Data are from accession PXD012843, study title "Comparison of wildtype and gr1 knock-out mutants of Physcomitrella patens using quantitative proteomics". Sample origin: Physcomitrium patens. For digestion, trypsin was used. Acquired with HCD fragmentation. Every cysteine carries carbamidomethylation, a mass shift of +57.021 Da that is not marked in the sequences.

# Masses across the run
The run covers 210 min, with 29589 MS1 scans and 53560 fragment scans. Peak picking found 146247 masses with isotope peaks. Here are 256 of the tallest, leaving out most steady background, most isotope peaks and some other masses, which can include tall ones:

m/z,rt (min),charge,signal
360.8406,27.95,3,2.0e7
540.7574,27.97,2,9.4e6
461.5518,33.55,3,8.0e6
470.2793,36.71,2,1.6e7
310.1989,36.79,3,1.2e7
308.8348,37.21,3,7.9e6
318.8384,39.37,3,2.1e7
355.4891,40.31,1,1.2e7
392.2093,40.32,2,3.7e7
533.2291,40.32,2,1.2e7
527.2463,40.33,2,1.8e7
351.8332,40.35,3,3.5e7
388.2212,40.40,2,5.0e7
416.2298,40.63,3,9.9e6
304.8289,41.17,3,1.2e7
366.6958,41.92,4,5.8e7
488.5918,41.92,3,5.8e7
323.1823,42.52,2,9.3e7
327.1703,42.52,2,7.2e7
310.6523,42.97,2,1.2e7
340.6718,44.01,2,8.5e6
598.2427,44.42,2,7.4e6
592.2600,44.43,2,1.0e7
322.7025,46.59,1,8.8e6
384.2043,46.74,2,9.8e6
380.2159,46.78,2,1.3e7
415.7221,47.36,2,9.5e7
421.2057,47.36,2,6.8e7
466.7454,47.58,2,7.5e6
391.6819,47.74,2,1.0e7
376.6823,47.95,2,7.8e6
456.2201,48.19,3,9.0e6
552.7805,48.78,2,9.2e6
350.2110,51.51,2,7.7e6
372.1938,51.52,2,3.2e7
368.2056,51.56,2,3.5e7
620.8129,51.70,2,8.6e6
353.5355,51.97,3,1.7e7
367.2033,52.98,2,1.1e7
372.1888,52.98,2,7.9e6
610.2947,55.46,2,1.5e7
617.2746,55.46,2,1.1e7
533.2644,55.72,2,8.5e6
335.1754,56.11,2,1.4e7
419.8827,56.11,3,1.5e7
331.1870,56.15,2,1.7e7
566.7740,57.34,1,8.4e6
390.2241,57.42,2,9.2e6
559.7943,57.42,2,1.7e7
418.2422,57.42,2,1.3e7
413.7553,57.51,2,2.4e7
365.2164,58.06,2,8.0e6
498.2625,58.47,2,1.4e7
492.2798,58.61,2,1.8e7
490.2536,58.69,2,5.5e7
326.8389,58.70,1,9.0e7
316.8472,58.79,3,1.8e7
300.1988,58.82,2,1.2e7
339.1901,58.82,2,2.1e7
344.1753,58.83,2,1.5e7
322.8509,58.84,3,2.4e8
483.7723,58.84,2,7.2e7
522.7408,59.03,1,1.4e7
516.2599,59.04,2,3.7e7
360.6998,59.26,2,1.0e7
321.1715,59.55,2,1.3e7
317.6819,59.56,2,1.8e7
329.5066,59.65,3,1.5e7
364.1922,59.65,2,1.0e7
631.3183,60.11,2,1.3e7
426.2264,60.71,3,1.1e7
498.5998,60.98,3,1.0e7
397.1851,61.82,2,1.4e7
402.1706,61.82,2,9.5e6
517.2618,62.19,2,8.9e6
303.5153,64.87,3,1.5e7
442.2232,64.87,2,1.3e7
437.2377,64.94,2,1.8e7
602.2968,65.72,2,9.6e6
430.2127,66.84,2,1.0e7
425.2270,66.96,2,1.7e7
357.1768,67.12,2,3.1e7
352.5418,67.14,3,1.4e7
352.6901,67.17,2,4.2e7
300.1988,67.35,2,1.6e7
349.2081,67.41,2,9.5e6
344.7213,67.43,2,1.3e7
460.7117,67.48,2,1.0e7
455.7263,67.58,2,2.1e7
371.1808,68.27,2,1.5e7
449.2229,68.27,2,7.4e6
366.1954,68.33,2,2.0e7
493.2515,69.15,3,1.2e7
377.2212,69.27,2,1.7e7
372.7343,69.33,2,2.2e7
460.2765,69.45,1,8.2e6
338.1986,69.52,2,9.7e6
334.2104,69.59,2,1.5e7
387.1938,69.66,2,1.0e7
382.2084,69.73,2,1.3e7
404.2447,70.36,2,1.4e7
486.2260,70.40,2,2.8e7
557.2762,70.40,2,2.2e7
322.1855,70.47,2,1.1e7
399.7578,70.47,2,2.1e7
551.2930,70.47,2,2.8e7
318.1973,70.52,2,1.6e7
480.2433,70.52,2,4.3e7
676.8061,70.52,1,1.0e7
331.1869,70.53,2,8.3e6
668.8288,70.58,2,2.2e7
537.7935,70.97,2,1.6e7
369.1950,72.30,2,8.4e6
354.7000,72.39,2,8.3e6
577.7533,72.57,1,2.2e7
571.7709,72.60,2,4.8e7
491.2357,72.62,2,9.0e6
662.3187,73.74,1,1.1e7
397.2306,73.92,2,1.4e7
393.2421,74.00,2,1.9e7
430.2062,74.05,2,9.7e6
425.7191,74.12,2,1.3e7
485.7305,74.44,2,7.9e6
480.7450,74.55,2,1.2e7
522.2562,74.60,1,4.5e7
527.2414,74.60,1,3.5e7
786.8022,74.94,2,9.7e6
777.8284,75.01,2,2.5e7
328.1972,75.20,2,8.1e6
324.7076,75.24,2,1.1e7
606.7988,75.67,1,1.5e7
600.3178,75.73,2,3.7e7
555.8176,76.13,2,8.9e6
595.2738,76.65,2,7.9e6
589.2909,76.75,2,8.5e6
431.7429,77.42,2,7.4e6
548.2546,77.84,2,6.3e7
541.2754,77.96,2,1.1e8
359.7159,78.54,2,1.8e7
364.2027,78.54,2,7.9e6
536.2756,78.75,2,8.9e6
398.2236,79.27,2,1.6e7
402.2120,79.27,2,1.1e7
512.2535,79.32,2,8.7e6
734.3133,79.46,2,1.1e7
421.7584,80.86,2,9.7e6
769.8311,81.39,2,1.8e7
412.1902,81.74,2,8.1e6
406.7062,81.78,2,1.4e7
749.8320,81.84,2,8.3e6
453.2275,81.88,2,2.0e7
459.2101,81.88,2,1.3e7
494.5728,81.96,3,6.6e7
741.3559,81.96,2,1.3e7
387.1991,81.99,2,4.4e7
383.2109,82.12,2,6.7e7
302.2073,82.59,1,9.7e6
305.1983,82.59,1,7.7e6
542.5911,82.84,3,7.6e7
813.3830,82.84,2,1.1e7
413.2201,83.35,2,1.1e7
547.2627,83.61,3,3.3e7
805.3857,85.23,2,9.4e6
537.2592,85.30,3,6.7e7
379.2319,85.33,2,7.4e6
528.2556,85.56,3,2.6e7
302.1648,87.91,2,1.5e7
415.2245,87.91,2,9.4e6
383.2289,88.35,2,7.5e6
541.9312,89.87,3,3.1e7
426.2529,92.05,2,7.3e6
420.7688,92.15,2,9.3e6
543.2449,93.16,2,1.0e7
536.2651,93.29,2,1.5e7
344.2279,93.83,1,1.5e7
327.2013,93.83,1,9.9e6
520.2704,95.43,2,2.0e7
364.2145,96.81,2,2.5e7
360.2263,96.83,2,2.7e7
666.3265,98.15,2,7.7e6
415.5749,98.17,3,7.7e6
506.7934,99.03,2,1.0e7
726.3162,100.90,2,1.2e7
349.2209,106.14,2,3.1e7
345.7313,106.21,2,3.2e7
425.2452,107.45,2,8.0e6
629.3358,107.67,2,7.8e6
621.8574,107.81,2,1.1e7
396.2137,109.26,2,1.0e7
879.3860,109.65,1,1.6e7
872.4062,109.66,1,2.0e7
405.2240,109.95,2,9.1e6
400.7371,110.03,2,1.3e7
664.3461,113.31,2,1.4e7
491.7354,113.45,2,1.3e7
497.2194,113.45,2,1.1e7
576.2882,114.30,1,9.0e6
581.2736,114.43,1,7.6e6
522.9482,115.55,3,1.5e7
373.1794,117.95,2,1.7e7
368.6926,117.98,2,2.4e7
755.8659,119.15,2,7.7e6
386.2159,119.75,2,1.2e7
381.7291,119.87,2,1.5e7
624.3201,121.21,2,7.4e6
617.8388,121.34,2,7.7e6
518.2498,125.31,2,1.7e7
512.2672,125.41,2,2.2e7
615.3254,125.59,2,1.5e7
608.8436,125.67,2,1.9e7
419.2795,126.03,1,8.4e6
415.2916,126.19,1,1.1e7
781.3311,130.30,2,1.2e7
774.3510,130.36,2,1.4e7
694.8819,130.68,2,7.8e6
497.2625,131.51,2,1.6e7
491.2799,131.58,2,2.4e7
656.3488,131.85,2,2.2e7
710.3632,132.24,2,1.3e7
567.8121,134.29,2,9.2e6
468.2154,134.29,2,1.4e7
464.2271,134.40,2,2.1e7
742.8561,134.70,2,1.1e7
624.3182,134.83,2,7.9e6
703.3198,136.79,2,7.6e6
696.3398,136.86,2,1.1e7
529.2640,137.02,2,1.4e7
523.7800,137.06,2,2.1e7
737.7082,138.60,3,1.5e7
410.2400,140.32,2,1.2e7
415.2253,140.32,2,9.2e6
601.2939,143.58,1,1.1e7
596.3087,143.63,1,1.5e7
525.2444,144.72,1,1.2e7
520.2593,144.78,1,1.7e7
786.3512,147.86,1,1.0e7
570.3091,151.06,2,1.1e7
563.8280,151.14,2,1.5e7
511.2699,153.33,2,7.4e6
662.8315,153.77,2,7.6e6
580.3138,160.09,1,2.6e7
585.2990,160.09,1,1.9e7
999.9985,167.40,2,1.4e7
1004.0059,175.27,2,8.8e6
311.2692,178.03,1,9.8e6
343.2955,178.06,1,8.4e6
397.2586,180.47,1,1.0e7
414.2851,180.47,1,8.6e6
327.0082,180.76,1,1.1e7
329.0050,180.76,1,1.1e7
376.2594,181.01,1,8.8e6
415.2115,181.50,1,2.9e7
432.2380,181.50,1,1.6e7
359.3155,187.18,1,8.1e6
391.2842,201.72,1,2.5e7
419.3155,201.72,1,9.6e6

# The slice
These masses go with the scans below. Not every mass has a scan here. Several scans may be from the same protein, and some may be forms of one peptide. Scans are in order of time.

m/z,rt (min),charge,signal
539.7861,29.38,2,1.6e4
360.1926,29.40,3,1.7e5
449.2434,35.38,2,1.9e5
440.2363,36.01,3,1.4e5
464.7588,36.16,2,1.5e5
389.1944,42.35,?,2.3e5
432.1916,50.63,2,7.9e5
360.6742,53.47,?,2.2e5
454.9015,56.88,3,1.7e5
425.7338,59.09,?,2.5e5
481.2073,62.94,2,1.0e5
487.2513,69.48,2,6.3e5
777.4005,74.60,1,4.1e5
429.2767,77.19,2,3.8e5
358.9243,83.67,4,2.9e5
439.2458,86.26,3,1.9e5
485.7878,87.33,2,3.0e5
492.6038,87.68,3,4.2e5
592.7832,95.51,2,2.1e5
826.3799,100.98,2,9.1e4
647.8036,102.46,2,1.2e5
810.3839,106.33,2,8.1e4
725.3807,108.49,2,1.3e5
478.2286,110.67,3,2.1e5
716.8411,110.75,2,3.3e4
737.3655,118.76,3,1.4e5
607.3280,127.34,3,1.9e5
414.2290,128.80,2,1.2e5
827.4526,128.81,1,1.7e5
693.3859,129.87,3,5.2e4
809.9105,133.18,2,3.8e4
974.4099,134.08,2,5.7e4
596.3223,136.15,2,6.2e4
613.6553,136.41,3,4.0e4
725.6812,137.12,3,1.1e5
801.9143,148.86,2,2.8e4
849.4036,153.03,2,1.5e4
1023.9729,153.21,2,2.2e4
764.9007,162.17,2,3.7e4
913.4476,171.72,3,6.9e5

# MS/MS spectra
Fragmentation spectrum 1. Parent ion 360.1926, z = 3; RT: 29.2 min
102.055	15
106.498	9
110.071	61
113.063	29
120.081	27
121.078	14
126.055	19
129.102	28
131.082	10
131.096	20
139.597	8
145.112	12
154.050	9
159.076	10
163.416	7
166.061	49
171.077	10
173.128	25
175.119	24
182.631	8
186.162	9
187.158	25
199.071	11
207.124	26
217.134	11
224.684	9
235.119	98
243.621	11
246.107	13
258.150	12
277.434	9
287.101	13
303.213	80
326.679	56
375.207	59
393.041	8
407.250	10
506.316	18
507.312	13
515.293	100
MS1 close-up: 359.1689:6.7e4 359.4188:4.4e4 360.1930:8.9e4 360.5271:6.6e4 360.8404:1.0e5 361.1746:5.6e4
Annotated peaks:
y1 +R 175.12
y2 +K 303.21
y4 +PD 515.29
y4^2 258.15
y5^2 +H 326.68
y6^2 +P 375.21
b2-H2O 199.07
a1 102.06
int. PH-CO 207.12
int. PH 235.12
imm. H 110.07
Peptide: ESLPHPDKR (0.90)

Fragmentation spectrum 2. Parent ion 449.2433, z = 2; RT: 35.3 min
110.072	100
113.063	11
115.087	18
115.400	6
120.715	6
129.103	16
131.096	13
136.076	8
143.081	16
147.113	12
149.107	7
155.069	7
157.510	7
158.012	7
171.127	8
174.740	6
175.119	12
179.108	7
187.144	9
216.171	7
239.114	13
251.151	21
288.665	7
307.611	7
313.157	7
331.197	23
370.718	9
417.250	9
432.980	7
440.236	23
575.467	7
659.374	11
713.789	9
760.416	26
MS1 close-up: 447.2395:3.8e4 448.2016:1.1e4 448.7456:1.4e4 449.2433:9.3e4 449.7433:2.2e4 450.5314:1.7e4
Annotated peaks:
y1 +R 175.12
y3 +IE 417.25
y5 +EL 659.37
y6 +T 760.42
b2 +HT 239.11
b5-H2O^2 288.67
precursor-H2O^2 440.24
imm. H 110.07
Peptide: HTELIER (0.45)

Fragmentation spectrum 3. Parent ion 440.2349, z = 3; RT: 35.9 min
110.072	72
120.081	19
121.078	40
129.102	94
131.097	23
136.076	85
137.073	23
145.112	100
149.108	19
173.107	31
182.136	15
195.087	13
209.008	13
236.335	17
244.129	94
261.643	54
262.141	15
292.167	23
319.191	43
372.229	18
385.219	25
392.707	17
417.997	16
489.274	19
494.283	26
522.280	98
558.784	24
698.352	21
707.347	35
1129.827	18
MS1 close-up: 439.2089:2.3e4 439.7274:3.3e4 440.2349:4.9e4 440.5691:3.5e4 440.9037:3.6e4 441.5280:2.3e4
Annotated peaks:
y2 +PQ 244.13
y3 +K 372.23
y5 +YY 698.35
b3 +RVE 385.22
b4 +H 522.28
b4^2 261.64
b6^2 +VY 392.71
a4 494.28
int. YK 292.17
imm. H 110.07
imm. Y 136.08
Peptide: RVEHVYYKPQ (0.99)

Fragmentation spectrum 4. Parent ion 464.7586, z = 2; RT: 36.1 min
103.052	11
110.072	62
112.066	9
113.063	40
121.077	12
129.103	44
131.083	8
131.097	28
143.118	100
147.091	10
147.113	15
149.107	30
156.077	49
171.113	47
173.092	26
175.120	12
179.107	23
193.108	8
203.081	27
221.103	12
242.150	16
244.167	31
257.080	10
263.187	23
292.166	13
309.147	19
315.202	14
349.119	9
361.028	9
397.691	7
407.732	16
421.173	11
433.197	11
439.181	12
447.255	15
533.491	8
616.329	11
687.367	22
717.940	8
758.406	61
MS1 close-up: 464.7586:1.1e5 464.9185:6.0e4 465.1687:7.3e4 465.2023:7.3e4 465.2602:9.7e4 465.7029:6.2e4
Annotated peaks:
y1 +K 147.11
y2 +P 244.17
y3 +A 315.20
y6 +ETA 616.33
y7 +A 687.37
y8 +A 758.41
b2 +AV 171.11
b3 +A 242.15
y1-H2O 129.10
a2 143.12
Peptide: AVAAETAAPK (0.99)

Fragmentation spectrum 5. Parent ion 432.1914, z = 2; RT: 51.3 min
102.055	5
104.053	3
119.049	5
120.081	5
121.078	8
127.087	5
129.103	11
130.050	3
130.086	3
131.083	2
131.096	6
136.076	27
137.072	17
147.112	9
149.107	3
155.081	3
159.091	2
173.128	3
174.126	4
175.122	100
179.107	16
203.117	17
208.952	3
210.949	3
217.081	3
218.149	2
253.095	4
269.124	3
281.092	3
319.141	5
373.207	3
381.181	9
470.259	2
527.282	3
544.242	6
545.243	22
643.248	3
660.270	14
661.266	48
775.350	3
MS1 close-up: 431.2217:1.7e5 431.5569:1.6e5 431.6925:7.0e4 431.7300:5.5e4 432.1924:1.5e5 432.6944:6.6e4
Annotated peaks: no assignments
Peptide: no confident match

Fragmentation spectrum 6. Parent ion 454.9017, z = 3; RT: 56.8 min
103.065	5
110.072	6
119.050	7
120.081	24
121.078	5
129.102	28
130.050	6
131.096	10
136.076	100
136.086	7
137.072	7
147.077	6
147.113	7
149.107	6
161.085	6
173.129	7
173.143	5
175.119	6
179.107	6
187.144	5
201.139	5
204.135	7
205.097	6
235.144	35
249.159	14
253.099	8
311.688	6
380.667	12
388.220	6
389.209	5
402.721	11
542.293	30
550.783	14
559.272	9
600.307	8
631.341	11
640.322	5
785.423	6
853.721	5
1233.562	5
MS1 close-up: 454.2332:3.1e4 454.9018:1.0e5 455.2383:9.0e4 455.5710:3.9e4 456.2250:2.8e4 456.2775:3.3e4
Annotated peaks:
y1 +K 147.11
y2 +G 204.14
y4 +PS 388.22
y6 +PG 542.29
y8 +KD 785.42
y11^2 +DSL 550.78
y12^2 +V 600.31
y1-H2O 129.10
a2 235.14
imm. Y 136.08
Peptide: YVDSLKDPGPSGK (0.99)

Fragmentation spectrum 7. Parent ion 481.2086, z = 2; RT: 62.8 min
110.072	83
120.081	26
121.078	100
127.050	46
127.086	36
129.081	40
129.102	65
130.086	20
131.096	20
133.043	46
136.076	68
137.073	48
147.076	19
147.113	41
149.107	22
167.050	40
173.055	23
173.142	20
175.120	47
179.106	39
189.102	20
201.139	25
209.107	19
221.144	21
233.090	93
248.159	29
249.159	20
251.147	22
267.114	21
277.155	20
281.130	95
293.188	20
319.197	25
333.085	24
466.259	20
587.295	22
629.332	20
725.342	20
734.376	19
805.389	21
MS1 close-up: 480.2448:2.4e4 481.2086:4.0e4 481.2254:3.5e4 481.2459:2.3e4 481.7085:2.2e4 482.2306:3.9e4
Annotated peaks:
y1 +K 147.11
y2 +T 248.16
y3 +A 319.20
y4 +F 466.26
y5 +Y 629.33
b2 +GD 173.06
b3 +C 333.09
y1-H2O 129.10
y1-NH3 130.09
imm. F 120.08
imm. C(cam) 133.04
imm. Y 136.08
Peptide: GDCYFATK (0.99)

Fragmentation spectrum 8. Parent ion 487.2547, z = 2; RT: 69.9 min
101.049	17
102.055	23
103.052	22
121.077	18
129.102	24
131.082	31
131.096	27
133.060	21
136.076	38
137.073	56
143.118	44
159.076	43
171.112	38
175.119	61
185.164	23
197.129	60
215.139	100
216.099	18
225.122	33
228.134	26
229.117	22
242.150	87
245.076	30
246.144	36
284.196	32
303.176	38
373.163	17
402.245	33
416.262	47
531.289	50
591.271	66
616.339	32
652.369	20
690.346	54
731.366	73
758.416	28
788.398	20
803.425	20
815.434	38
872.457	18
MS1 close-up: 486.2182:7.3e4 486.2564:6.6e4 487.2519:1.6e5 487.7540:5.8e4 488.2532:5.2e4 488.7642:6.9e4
Annotated peaks:
y1 +R 175.12
y4 +GLG 402.25
y5 +E 531.29
y8 +GGL 758.42
y9 +G 815.43
y10 +G 872.46
b2 +TG 159.08
b3 +G 216.10
a2 131.08
int. GGL 228.13
imm. E 102.06
Peptide: TGGGGLEGLGR (0.90)

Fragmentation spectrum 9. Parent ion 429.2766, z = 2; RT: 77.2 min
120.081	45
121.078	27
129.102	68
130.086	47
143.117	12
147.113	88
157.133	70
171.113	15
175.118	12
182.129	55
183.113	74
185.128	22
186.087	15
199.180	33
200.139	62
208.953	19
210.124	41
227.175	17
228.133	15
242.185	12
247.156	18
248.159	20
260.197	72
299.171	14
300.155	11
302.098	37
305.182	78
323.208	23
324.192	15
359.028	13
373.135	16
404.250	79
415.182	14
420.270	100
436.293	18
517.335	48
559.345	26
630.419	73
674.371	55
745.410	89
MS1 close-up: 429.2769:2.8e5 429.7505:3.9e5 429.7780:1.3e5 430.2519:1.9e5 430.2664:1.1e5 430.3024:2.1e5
Annotated peaks:
y1 +K 147.11
y2 +T 248.16
y3 +G 305.18
y4 +V 404.25
y5 +I 517.34
y6 +L 630.42
b2 +QV 228.13
y1-H2O 129.10
y1-NH3 130.09
b2-H2O 210.12
b3-H2O 323.21
b3-NH3 324.19
b4-H2O 436.29
a2 200.14
precursor-H2O^2 420.27
int. LI-CO 199.18
int. LI 227.18
Peptide: QVLIVGTK (0.99)
Probable second peptide in the scan: IADGEILK/2 at m/z 429.75, with b2 185.13, y2 260.20, b3 300.16, y5 559.35, y6 674.37, y7 745.41

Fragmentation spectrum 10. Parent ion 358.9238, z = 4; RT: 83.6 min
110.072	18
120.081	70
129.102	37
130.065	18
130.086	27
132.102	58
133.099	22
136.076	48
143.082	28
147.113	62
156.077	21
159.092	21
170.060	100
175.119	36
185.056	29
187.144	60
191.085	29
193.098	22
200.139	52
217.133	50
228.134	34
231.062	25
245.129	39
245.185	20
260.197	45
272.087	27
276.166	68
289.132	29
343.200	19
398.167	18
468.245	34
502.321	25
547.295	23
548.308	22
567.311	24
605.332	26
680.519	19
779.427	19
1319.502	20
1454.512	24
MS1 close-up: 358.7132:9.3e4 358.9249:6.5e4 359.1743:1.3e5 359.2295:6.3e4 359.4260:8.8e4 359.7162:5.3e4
Annotated peaks: no assignments
Peptide: not identified

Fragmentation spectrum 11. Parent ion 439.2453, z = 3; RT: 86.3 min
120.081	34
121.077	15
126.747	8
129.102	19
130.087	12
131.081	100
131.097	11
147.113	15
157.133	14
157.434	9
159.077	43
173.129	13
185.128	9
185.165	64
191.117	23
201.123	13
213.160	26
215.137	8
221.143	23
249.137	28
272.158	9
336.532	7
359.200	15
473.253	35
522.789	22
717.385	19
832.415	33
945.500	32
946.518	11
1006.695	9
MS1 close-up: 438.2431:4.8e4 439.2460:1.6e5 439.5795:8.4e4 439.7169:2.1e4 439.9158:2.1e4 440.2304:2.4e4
Annotated peaks:
y1 +K 147.11
y6 717.39
y6^2 359.20
y7 +D 832.42
y8 +L 945.50
y8^2 473.25
y9^2 +V 522.79
b2 +SA 159.08
b3 +L 272.16
y1-H2O 129.10
y1-NH3 130.09
a2 131.08
int. AL-CO 157.13
int. AL 185.13
int. LV-CO 185.17
int. LV 213.16
Peptide: SALVLDADRVEK (0.99)

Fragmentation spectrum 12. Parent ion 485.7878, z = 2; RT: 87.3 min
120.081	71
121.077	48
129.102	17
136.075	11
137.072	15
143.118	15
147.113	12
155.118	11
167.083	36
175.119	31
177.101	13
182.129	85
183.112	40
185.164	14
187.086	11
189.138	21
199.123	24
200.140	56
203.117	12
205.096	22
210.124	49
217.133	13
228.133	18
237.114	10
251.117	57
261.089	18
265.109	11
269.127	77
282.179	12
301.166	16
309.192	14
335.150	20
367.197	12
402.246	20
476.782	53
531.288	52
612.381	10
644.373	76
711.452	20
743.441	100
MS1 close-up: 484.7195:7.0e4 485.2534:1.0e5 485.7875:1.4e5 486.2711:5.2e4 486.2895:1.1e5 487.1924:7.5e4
Annotated peaks:
y1 +R 175.12
y3 +NL 402.25
y4 +E 531.29
y5 +I 644.37
y6 +V 743.44
b2 +QV 228.13
b2-H2O 210.12
b3-H2O 309.19
a2 200.14
precursor-H2O^2 476.78
Peptide: QVVIENLR (0.99)

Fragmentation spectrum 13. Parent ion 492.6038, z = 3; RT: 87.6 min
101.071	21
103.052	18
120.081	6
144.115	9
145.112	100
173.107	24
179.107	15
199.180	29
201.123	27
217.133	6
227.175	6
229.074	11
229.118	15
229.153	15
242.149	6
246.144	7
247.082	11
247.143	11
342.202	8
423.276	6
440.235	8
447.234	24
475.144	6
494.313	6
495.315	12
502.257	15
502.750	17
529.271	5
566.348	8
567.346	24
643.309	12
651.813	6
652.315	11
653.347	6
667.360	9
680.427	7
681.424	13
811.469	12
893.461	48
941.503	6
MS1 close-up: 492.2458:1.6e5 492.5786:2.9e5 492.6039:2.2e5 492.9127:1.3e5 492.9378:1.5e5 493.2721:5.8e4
Annotated peaks:
y3 +HQR 440.24
y5 +QV 667.36
y7 +PE 893.46
y7^2 447.23
b2 +IL 227.18
b3 +D 342.20
y8-H2O^2 502.26
y8-NH3^2 502.75
a2 199.18
imm. Q 101.07
Peptide: ILDIQPEQVHQR (0.90)

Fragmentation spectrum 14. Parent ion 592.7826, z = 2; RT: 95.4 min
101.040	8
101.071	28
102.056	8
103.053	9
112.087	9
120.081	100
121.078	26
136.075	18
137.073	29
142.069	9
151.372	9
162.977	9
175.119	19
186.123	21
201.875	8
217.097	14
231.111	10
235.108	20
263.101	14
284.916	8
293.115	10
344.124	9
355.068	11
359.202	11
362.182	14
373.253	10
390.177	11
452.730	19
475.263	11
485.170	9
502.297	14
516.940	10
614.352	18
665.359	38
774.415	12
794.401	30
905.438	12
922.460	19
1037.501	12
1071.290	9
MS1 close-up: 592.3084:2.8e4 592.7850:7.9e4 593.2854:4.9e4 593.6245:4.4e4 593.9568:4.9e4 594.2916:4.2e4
Annotated peaks:
y1 +R 175.12
y3 +VV 373.25
y4 +E 502.30
y5 +Y 665.36
y6 +E 794.40
y7 +Q 922.46
b2 +FD 263.10
y7-NH3 905.44
y7-H2O^2 452.73
a2 235.11
imm. Q 101.07
imm. E 102.06
imm. R-NH3 112.09
imm. F 120.08
imm. Y 136.08
Peptide: FDQEYEVVR (0.99)

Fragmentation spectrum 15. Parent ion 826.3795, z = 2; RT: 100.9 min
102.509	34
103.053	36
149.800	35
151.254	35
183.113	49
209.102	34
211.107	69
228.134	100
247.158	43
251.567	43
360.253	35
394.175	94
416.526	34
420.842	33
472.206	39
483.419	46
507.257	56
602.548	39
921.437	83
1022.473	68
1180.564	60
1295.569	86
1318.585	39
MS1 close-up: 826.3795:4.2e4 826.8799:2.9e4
Annotated peaks:
y3 +SCK 394.18
y4 +L 507.26
y8 921.44
y9 +T 1022.47
y11 +GT 1180.56
y12 +D 1295.57
b2 +LN 228.13
b4 +ED 472.21
b2-NH3 211.11
Peptide: LNEDGTTGDEILSCK (0.99)

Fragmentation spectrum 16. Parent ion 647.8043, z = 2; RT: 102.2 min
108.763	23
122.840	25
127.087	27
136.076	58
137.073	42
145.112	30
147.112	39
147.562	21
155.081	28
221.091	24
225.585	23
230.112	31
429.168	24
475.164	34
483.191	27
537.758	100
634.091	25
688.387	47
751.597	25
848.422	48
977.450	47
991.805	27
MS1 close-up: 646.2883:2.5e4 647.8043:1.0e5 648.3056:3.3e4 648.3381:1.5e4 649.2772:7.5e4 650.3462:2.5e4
Annotated peaks:
y1 +K 147.11
y6 688.39
y7 +C 848.42
y8 +E 977.45
y9^2 +P 537.76
b2 +YG 221.09
int. GP-CO 127.09
int. GP 155.08
imm. Y 136.08
Peptide: YGPECAEEVIK (0.95)

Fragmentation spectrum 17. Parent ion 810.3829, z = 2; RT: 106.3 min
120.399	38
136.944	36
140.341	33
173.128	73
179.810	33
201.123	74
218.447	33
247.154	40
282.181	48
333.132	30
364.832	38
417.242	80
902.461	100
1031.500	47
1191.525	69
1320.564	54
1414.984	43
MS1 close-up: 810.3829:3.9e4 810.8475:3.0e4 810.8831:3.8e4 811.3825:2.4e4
Annotated peaks:
y4 417.24
y9 902.46
y10 +E 1031.50
y11 +C 1191.53
y12 +E 1320.56
b2 +VT 201.12
b3-H2O 282.18
a2 173.13
Peptide: VTVECEADDALAAQK (0.90)

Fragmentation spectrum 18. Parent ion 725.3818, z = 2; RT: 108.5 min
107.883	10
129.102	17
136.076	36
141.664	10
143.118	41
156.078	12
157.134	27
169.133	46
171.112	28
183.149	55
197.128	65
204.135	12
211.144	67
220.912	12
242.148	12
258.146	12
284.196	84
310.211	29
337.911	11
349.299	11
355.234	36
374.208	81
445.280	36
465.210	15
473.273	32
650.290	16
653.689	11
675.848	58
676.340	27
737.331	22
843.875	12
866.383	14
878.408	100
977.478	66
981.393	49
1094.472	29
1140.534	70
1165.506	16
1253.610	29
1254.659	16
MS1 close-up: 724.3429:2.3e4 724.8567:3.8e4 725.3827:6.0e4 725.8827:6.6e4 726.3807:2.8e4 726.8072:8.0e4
Annotated peaks:
y8 878.41
y9 +V 977.48
y10 +Y 1140.53
y11 +L 1253.61
y12^2 +P 675.85
b2 +VP 197.13
b3 +L 310.21
b4 +Y 473.27
y1-H2O 129.10
y2-H2O 258.15
a2 169.13
a4 445.28
int. PL-CO 183.15
int. PL 211.14
int. PLY 374.21
imm. Y 136.08
Peptide: VPLYVGSTEEVEK (0.90)
Probable second peptide in the scan: GILAIDESNATCGK/2 at m/z 724.86, with b2 171.11, y2 204.14, b3 284.20, b4 355.23, y4 465.21, y6 650.29, y9 981.39, y10 1094.47, y11 1165.51

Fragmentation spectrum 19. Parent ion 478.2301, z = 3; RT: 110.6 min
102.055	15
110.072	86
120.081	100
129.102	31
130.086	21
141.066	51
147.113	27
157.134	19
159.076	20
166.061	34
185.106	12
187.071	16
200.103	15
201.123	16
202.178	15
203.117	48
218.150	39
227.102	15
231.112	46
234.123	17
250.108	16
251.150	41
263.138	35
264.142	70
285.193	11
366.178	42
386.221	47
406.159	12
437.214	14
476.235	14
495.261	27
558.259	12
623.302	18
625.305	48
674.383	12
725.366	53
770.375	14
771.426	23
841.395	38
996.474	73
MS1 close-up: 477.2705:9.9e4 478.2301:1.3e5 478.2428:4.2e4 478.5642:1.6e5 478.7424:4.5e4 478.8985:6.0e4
Annotated peaks:
y1 +K 147.11
y2 +A 218.15
y4 +EE 476.24
y5 +F 623.30
y6 +F 770.38
y8 +PE 996.47
b2 +AD 187.07
b4 +IH 437.21
y1-H2O 129.10
y1-NH3 130.09
y2-NH3 201.12
y9-H2O^2 558.26
a2 159.08
int. DIH 366.18
int. FEE 406.16
imm. E 102.06
imm. H 110.07
imm. F 120.08
Peptide: ADIHPEFFEEAK (0.99)

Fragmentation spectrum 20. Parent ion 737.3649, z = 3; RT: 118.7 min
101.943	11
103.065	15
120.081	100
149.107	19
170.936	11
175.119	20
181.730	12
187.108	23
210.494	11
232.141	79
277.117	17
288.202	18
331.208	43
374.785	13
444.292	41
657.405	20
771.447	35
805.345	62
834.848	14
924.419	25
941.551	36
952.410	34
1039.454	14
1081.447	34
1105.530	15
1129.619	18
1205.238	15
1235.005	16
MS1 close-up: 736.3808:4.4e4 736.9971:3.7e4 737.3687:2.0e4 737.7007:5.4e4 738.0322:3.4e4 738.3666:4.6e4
Annotated peaks:
y1 +R 175.12
y2 +G 232.14
y3 +V 331.21
y4 +I 444.29
y6 +NV 657.41
y7 +N 771.45
y9 +GL 941.55
b9 805.35
b10 +F 952.41
b11 +E 1081.45
a10 924.42
int. FE 277.12
imm. F 120.08
Peptide: RGESSSSGGFESTGLNNVIVGR (0.90)

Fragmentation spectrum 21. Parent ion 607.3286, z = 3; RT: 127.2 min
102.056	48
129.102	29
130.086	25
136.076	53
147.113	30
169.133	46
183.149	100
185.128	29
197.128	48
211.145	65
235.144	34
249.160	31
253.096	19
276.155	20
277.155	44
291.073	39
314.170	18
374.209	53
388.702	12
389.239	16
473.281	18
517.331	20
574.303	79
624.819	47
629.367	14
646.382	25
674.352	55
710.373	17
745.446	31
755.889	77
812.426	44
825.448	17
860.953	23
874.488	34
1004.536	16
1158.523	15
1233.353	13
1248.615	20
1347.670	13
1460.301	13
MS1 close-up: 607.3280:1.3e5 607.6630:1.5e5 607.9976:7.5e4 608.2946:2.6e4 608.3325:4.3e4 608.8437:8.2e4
Compared with scan 18, this peptide measures about 370.21 Da heavier. The peaks in common include that scan's b2 and b4. Moved by the same mass, divided by the ion's charge: scan 18's y12^2 to 860.95 (y15^2 here).
Annotated peaks:
y1 +K 147.11
y2 +E 276.16
y3 +L 389.24
y4 +K 517.33
y5 +E 646.38
y6 +V 745.45
y7 +E 874.49
y11^2 624.82
y12^2 +V 674.35
y13^2 +Y 755.89
y14^2 +L 812.43
y15^2 +P 860.95
y15^3 574.30
b2 +VP 197.13
b4 +LY 473.28
b6 +VG 629.37
y1-H2O 129.10
y1-NH3 130.09
a2 169.13
int. PL-CO 183.15
int. PL 211.15
int. LY-CO 249.16
int. LY 277.16
int. PLY 374.21
imm. E 102.06
imm. Y 136.08
Peptide: VPLYVGSTEEVEKLEK (0.99)

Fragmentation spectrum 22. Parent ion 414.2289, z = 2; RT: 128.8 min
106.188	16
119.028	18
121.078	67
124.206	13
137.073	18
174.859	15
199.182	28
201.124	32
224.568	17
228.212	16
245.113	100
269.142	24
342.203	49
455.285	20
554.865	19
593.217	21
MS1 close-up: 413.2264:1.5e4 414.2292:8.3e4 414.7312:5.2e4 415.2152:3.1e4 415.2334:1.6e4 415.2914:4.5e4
Annotated peaks:
y2 +PE 245.11
b3 +ILD 342.20
b4 +I 455.29
a2 199.18
Peptide: ILDIQPE (0.95)

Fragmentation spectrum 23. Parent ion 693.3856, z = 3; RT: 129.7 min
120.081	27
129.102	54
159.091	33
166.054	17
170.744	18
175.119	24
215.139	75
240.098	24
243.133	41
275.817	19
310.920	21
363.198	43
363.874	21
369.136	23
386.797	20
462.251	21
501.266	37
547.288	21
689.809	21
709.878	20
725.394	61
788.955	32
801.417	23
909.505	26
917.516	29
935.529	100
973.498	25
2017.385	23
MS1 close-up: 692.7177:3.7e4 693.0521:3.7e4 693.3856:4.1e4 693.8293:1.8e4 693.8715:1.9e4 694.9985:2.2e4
Annotated peaks:
y1 +R 175.12
y6 725.39
y6^2 363.20
y8 +PI 935.53
y14^2 788.96
y16^2 +QE 917.52
b2 +IE 243.13
y17-NH3^2 973.50
a2 215.14
Peptide: IEQELGTEIKPIPPQIDR at M+2 (0.90)

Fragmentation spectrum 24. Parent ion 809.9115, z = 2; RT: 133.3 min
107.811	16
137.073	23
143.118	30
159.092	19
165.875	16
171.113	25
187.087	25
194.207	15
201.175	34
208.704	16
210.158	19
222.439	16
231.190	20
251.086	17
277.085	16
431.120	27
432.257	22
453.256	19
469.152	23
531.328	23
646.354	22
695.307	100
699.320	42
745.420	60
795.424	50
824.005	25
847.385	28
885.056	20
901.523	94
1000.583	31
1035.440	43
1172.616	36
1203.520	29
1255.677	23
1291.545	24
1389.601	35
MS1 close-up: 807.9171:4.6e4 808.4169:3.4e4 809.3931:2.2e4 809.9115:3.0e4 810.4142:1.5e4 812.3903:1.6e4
Annotated peaks:
y4 432.26
y5 +V 531.33
y6 +D 646.35
y7 +V 745.42
y9 +GV 901.52
y10 +V 1000.58
y12 +GD 1172.62
b2 +GL 171.11
a2 143.12
Peptide: GLEM(ox)GDVGVVDVSAVR (0.99)

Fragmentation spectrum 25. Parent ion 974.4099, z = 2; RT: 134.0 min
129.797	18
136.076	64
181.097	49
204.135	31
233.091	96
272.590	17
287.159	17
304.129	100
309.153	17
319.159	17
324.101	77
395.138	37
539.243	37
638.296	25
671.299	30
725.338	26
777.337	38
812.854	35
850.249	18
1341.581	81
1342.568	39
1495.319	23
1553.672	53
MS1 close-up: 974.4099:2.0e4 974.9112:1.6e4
Annotated peaks:
y2 +GK 204.14
y3 +D 319.16
y5 +GY 539.24
y7 +SV 725.34
y12 1341.58
y12^2 671.30
y14 +PD 1553.67
y14^2 777.34
y15^2 +A 812.85
b2 +YC 324.10
b3 +A 395.14
imm. Y 136.08
Peptide: YCAPDPEQDFSVGYDGK (0.90)

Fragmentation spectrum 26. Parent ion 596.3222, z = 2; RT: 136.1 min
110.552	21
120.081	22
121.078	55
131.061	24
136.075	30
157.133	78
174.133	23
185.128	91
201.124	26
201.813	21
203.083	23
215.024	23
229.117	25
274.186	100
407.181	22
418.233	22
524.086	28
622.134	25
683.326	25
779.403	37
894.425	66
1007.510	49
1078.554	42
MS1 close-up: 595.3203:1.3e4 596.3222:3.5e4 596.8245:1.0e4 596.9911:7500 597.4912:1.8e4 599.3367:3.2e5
Annotated peaks:
y2 +VR 274.19
y6 779.40
y7 +D 894.43
y8 +I 1007.51
y9 +A 1078.55
b2 +IA 185.13
a2 157.13
int. ID-CO 201.12
int. ID 229.12
imm. Y 136.08
Peptide: IAIDNLYDVR (0.99)

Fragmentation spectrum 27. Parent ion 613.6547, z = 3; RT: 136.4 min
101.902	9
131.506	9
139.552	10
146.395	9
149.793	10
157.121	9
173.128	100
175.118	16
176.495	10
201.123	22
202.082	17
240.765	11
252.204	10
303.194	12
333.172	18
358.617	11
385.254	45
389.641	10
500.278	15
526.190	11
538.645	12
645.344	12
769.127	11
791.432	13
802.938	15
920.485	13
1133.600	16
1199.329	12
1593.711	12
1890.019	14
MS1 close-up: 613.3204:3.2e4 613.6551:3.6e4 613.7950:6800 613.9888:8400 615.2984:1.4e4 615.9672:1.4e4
Annotated peaks:
y1 +R 175.12
y3 +PL 385.25
y4 +D 500.28
y6 +YK 791.43
y7 +E 920.49
y9 +NV 1133.60
y11^2 +GV 645.34
b2 +SL 201.12
a2 173.13
int. SN 202.08
Peptide: SLSNFGVNVEYKDPLR at M+1 (0.98)

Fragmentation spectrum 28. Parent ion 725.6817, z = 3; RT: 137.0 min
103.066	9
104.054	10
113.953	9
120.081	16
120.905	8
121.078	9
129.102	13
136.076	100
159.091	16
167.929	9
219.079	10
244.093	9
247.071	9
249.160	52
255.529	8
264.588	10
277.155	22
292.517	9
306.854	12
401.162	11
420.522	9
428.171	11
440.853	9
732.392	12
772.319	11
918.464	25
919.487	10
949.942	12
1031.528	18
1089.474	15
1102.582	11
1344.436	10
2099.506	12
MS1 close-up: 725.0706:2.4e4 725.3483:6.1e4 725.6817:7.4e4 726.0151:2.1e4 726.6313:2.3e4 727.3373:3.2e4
Annotated peaks:
y6 732.39
y7 +W 918.46
y9 +AL 1102.58
b2 +IY 277.16
y1-H2O 129.10
a2 249.16
int. SM 219.08
int. NE 244.09
imm. M 104.05
imm. Y 136.08
imm. W 159.09
Peptide: IYSMNEGNYALWDDNLKK at M+1 (0.45); IYSMN(deam)EGNYALWDDNLKK (0.05); IYSMNEGN(deam)YALWDDNLKK (0.05)
Deamidation and a 13C precursor both add about 1 Da.

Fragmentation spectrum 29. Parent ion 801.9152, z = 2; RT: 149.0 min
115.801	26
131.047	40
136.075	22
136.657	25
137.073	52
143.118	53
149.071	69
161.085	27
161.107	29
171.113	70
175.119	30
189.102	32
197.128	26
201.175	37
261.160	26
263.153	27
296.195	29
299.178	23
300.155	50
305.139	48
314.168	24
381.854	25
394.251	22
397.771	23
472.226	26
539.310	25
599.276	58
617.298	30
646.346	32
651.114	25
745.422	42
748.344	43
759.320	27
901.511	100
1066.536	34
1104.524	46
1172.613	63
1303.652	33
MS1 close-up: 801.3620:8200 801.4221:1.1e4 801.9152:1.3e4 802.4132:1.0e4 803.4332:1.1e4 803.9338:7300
Against scan 24, this peptide measures about 15.99 Da lighter. Recurring here: scan 24's b2, y6, y7, y9 and y12.
Annotated peaks:
y1 +R 175.12
y6 646.35
y7 +V 745.42
y9 +GV 901.51
y12 +GDV 1172.61
y13 +M 1303.65
b2 +GL 171.11
b3 +E 300.16
b8 759.32
a2 143.12
int. VVD 314.17
Peptide: GLEMGDVGVVDVSAVR (0.99)

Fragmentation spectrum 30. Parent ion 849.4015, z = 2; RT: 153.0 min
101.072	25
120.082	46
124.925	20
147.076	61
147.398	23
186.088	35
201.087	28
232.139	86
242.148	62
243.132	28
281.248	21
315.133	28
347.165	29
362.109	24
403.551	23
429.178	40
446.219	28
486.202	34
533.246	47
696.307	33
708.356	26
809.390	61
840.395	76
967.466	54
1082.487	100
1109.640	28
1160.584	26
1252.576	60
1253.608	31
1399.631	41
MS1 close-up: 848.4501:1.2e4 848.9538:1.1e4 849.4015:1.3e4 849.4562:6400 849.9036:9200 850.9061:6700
Annotated peaks:
y2 +GR 232.14
y3 +D 347.17
y4 +W 533.25
y5 +Y 696.31
y6 +L 809.39
y8 +SA 967.47
y9 +D 1082.49
y11 +GI 1252.58
y12 +M(ox) 1399.63
b2 +QG 186.09
b4-NH3 429.18
b5-NH3 486.20
a1 101.07
precursor-H2O^2 840.40
Peptide: QGLM(ox)GIDSALYWDGR (0.99)

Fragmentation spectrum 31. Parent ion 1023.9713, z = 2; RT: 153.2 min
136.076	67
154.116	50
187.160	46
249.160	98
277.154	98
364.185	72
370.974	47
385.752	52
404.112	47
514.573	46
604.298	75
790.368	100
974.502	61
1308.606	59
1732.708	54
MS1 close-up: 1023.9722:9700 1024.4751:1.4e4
Annotated peaks:
y5 604.30
y6 +W 790.37
y8 +AL 974.50
y11 +GNY 1308.61
b2 +IY 277.15
b3 +S 364.19
a2 249.16
imm. Y 136.08
Peptide: IYSMNEGNYALWDDNLK at M+1 (0.90)

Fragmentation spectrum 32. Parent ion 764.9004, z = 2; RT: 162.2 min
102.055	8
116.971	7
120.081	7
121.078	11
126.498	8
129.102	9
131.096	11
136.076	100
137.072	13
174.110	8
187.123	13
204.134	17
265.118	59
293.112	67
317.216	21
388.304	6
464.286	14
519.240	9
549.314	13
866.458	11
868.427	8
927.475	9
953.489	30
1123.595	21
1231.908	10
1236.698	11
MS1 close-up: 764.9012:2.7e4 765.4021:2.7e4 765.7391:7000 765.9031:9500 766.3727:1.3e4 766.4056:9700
Annotated peaks:
y2 +GK 204.13
y3 +L 317.22
y4 +F 464.29
y8 866.46
y9 +S 953.49
y11 +GL 1123.60
b2 +YE 293.11
y1-H2O 129.10
a2 265.12
imm. E 102.06
imm. F 120.08
imm. Y 136.08
Peptide: YELGLSSSDLFLGK (0.99)

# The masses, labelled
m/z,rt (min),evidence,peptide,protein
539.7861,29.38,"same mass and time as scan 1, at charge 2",ESLPHPDKR,Uncharacterized protein (A0A2K1JT83)
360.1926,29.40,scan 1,ESLPHPDKR,Uncharacterized protein (A0A2K1JT83)
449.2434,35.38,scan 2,HTELIER (only a guess),"peptidylprolyl isomerase (A0A7I4A568), if the peptide is right"
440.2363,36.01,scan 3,RVEHVYYKPQ,Eukaryotic translation initiation factor 3 subunit C (A0A2K1KPT1)
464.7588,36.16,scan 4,AVAAETAAPK,fructose-bisphosphatase (A9RP60)
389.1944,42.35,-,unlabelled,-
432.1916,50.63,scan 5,unlabelled,-
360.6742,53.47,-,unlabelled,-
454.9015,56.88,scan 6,YVDSLKDPGPSGK,a variant or close relative of fructose-bisphosphatase (A9RP60)
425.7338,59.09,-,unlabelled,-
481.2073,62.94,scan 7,GDCYFATK,Uncharacterized protein (A0A2K1JT83)
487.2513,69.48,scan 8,TGGGGLEGLGR,Eukaryotic translation initiation factor 3 subunit C (A0A2K1KPT1)
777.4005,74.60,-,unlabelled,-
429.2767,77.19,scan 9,QVLIVGTK,rps2
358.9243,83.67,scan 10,unlabelled,-
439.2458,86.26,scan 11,SALVLDADRVEK,Large ribosomal subunit protein bL31c (A0A7I4DJV1)
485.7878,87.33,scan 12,QVVIENLR,Uncharacterized protein (A0A2K1JT83)
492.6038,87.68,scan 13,ILDIQPEQVHQR,fructose-bisphosphatase (A9RP60)
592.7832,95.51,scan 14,FDQEYEVVR,peptidylprolyl isomerase (A0A7I4A568)
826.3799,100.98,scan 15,LNEDGTTGDEILSCK,peptidylprolyl isomerase (A0A7I4A568)
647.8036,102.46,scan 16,YGPECAEEVIK,Uncharacterized protein (A0A2K1JT83)
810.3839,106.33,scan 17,VTVECEADDALAAQK,peptidylprolyl isomerase (A0A7I4A568)
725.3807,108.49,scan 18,VPLYVGSTEEVEK,a variant or close relative of fructose-bisphosphatase (A9RP60)
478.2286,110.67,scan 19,ADIHPEFFEEAK,Large ribosomal subunit protein bL31c (A0A7I4DJV1)
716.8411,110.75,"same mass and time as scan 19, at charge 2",ADIHPEFFEEAK,Large ribosomal subunit protein bL31c (A0A7I4DJV1)
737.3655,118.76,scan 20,RGESSSSGGFESTGLNNVIVGR,PpTPC1
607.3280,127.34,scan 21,VPLYVGSTEEVEKLEK,a variant or close relative of fructose-bisphosphatase (A9RP60)
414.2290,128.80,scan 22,ILDIQPE,fructose-bisphosphatase (A9RP60)
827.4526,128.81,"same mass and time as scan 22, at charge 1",ILDIQPE,fructose-bisphosphatase (A9RP60)
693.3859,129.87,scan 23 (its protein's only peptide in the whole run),IEQELGTEIKPIPPQIDR at M+2,RNA helicase (A0A2K1JV19) (rests on one peptide)
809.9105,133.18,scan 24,GLEM(ox)GDVGVVDVSAVR,peptidylprolyl isomerase (A0A7I4A568)
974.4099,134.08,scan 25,YCAPDPEQDFSVGYDGK,Uncharacterized protein (A0A2K1JT83)
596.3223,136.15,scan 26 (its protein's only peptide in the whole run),IAIDNLYDVR,Uncharacterized protein (A0A2K1JLS6) (rests on one peptide)
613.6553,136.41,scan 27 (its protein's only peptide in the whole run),SLSNFGVNVEYKDPLR at M+1,Uncharacterized protein (A0A7I4AXL7) (rests on one peptide)
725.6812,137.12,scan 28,IYSMNEGNYALWDDNLKK at M+1 (only a guess),"fructose-bisphosphatase (A9RP60), if the peptide is right"
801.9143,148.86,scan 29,GLEMGDVGVVDVSAVR,peptidylprolyl isomerase (A0A7I4A568)
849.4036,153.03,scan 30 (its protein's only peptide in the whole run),QGLM(ox)GIDSALYWDGR,Peroxidase (A9U297) (rests on one peptide)
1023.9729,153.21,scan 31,IYSMNEGNYALWDDNLK at M+1,fructose-bisphosphatase (A9RP60)
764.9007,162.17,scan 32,YELGLSSSDLFLGK,Ribophorin II (A0A7I4EE22)
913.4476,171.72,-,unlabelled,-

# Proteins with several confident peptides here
- Scans 1, 7, 12, 16 and 25: 5 peptides of Uncharacterized protein (LOC112288762, A0A2K1JT83). These scans cover residues 101-108, 182-190, 261-285 and 320-330 of its 627 residues.
- Scans 3 and 8: 2 peptides of Eukaryotic translation initiation factor 3 subunit C (LOC112281649, A0A2K1KPT1). These scans cover residues 420-429 and 825-835 of its 955 residues.
- Scans 4, 6, 13, 18, 21, 22 and 31: 7 peptides of fructose-bisphosphatase (LOC112272655, A9RP60) or of its close relatives. Scan 28 may belong here too.
- Scans 11 and 19: 2 peptides of Large ribosomal subunit protein bL31c (LOC112281585, A0A7I4DJV1). These scans cover residues 91-102 and 137-148 of its 188 residues.
- Scans 14, 15, 17, 24 and 29: 4 peptides of peptidylprolyl isomerase (LOC112288710, A0A7I4A568). These scans cover residues 252-266, 289-319 and 532-540 of its 571 residues. Scan 2 may belong here too.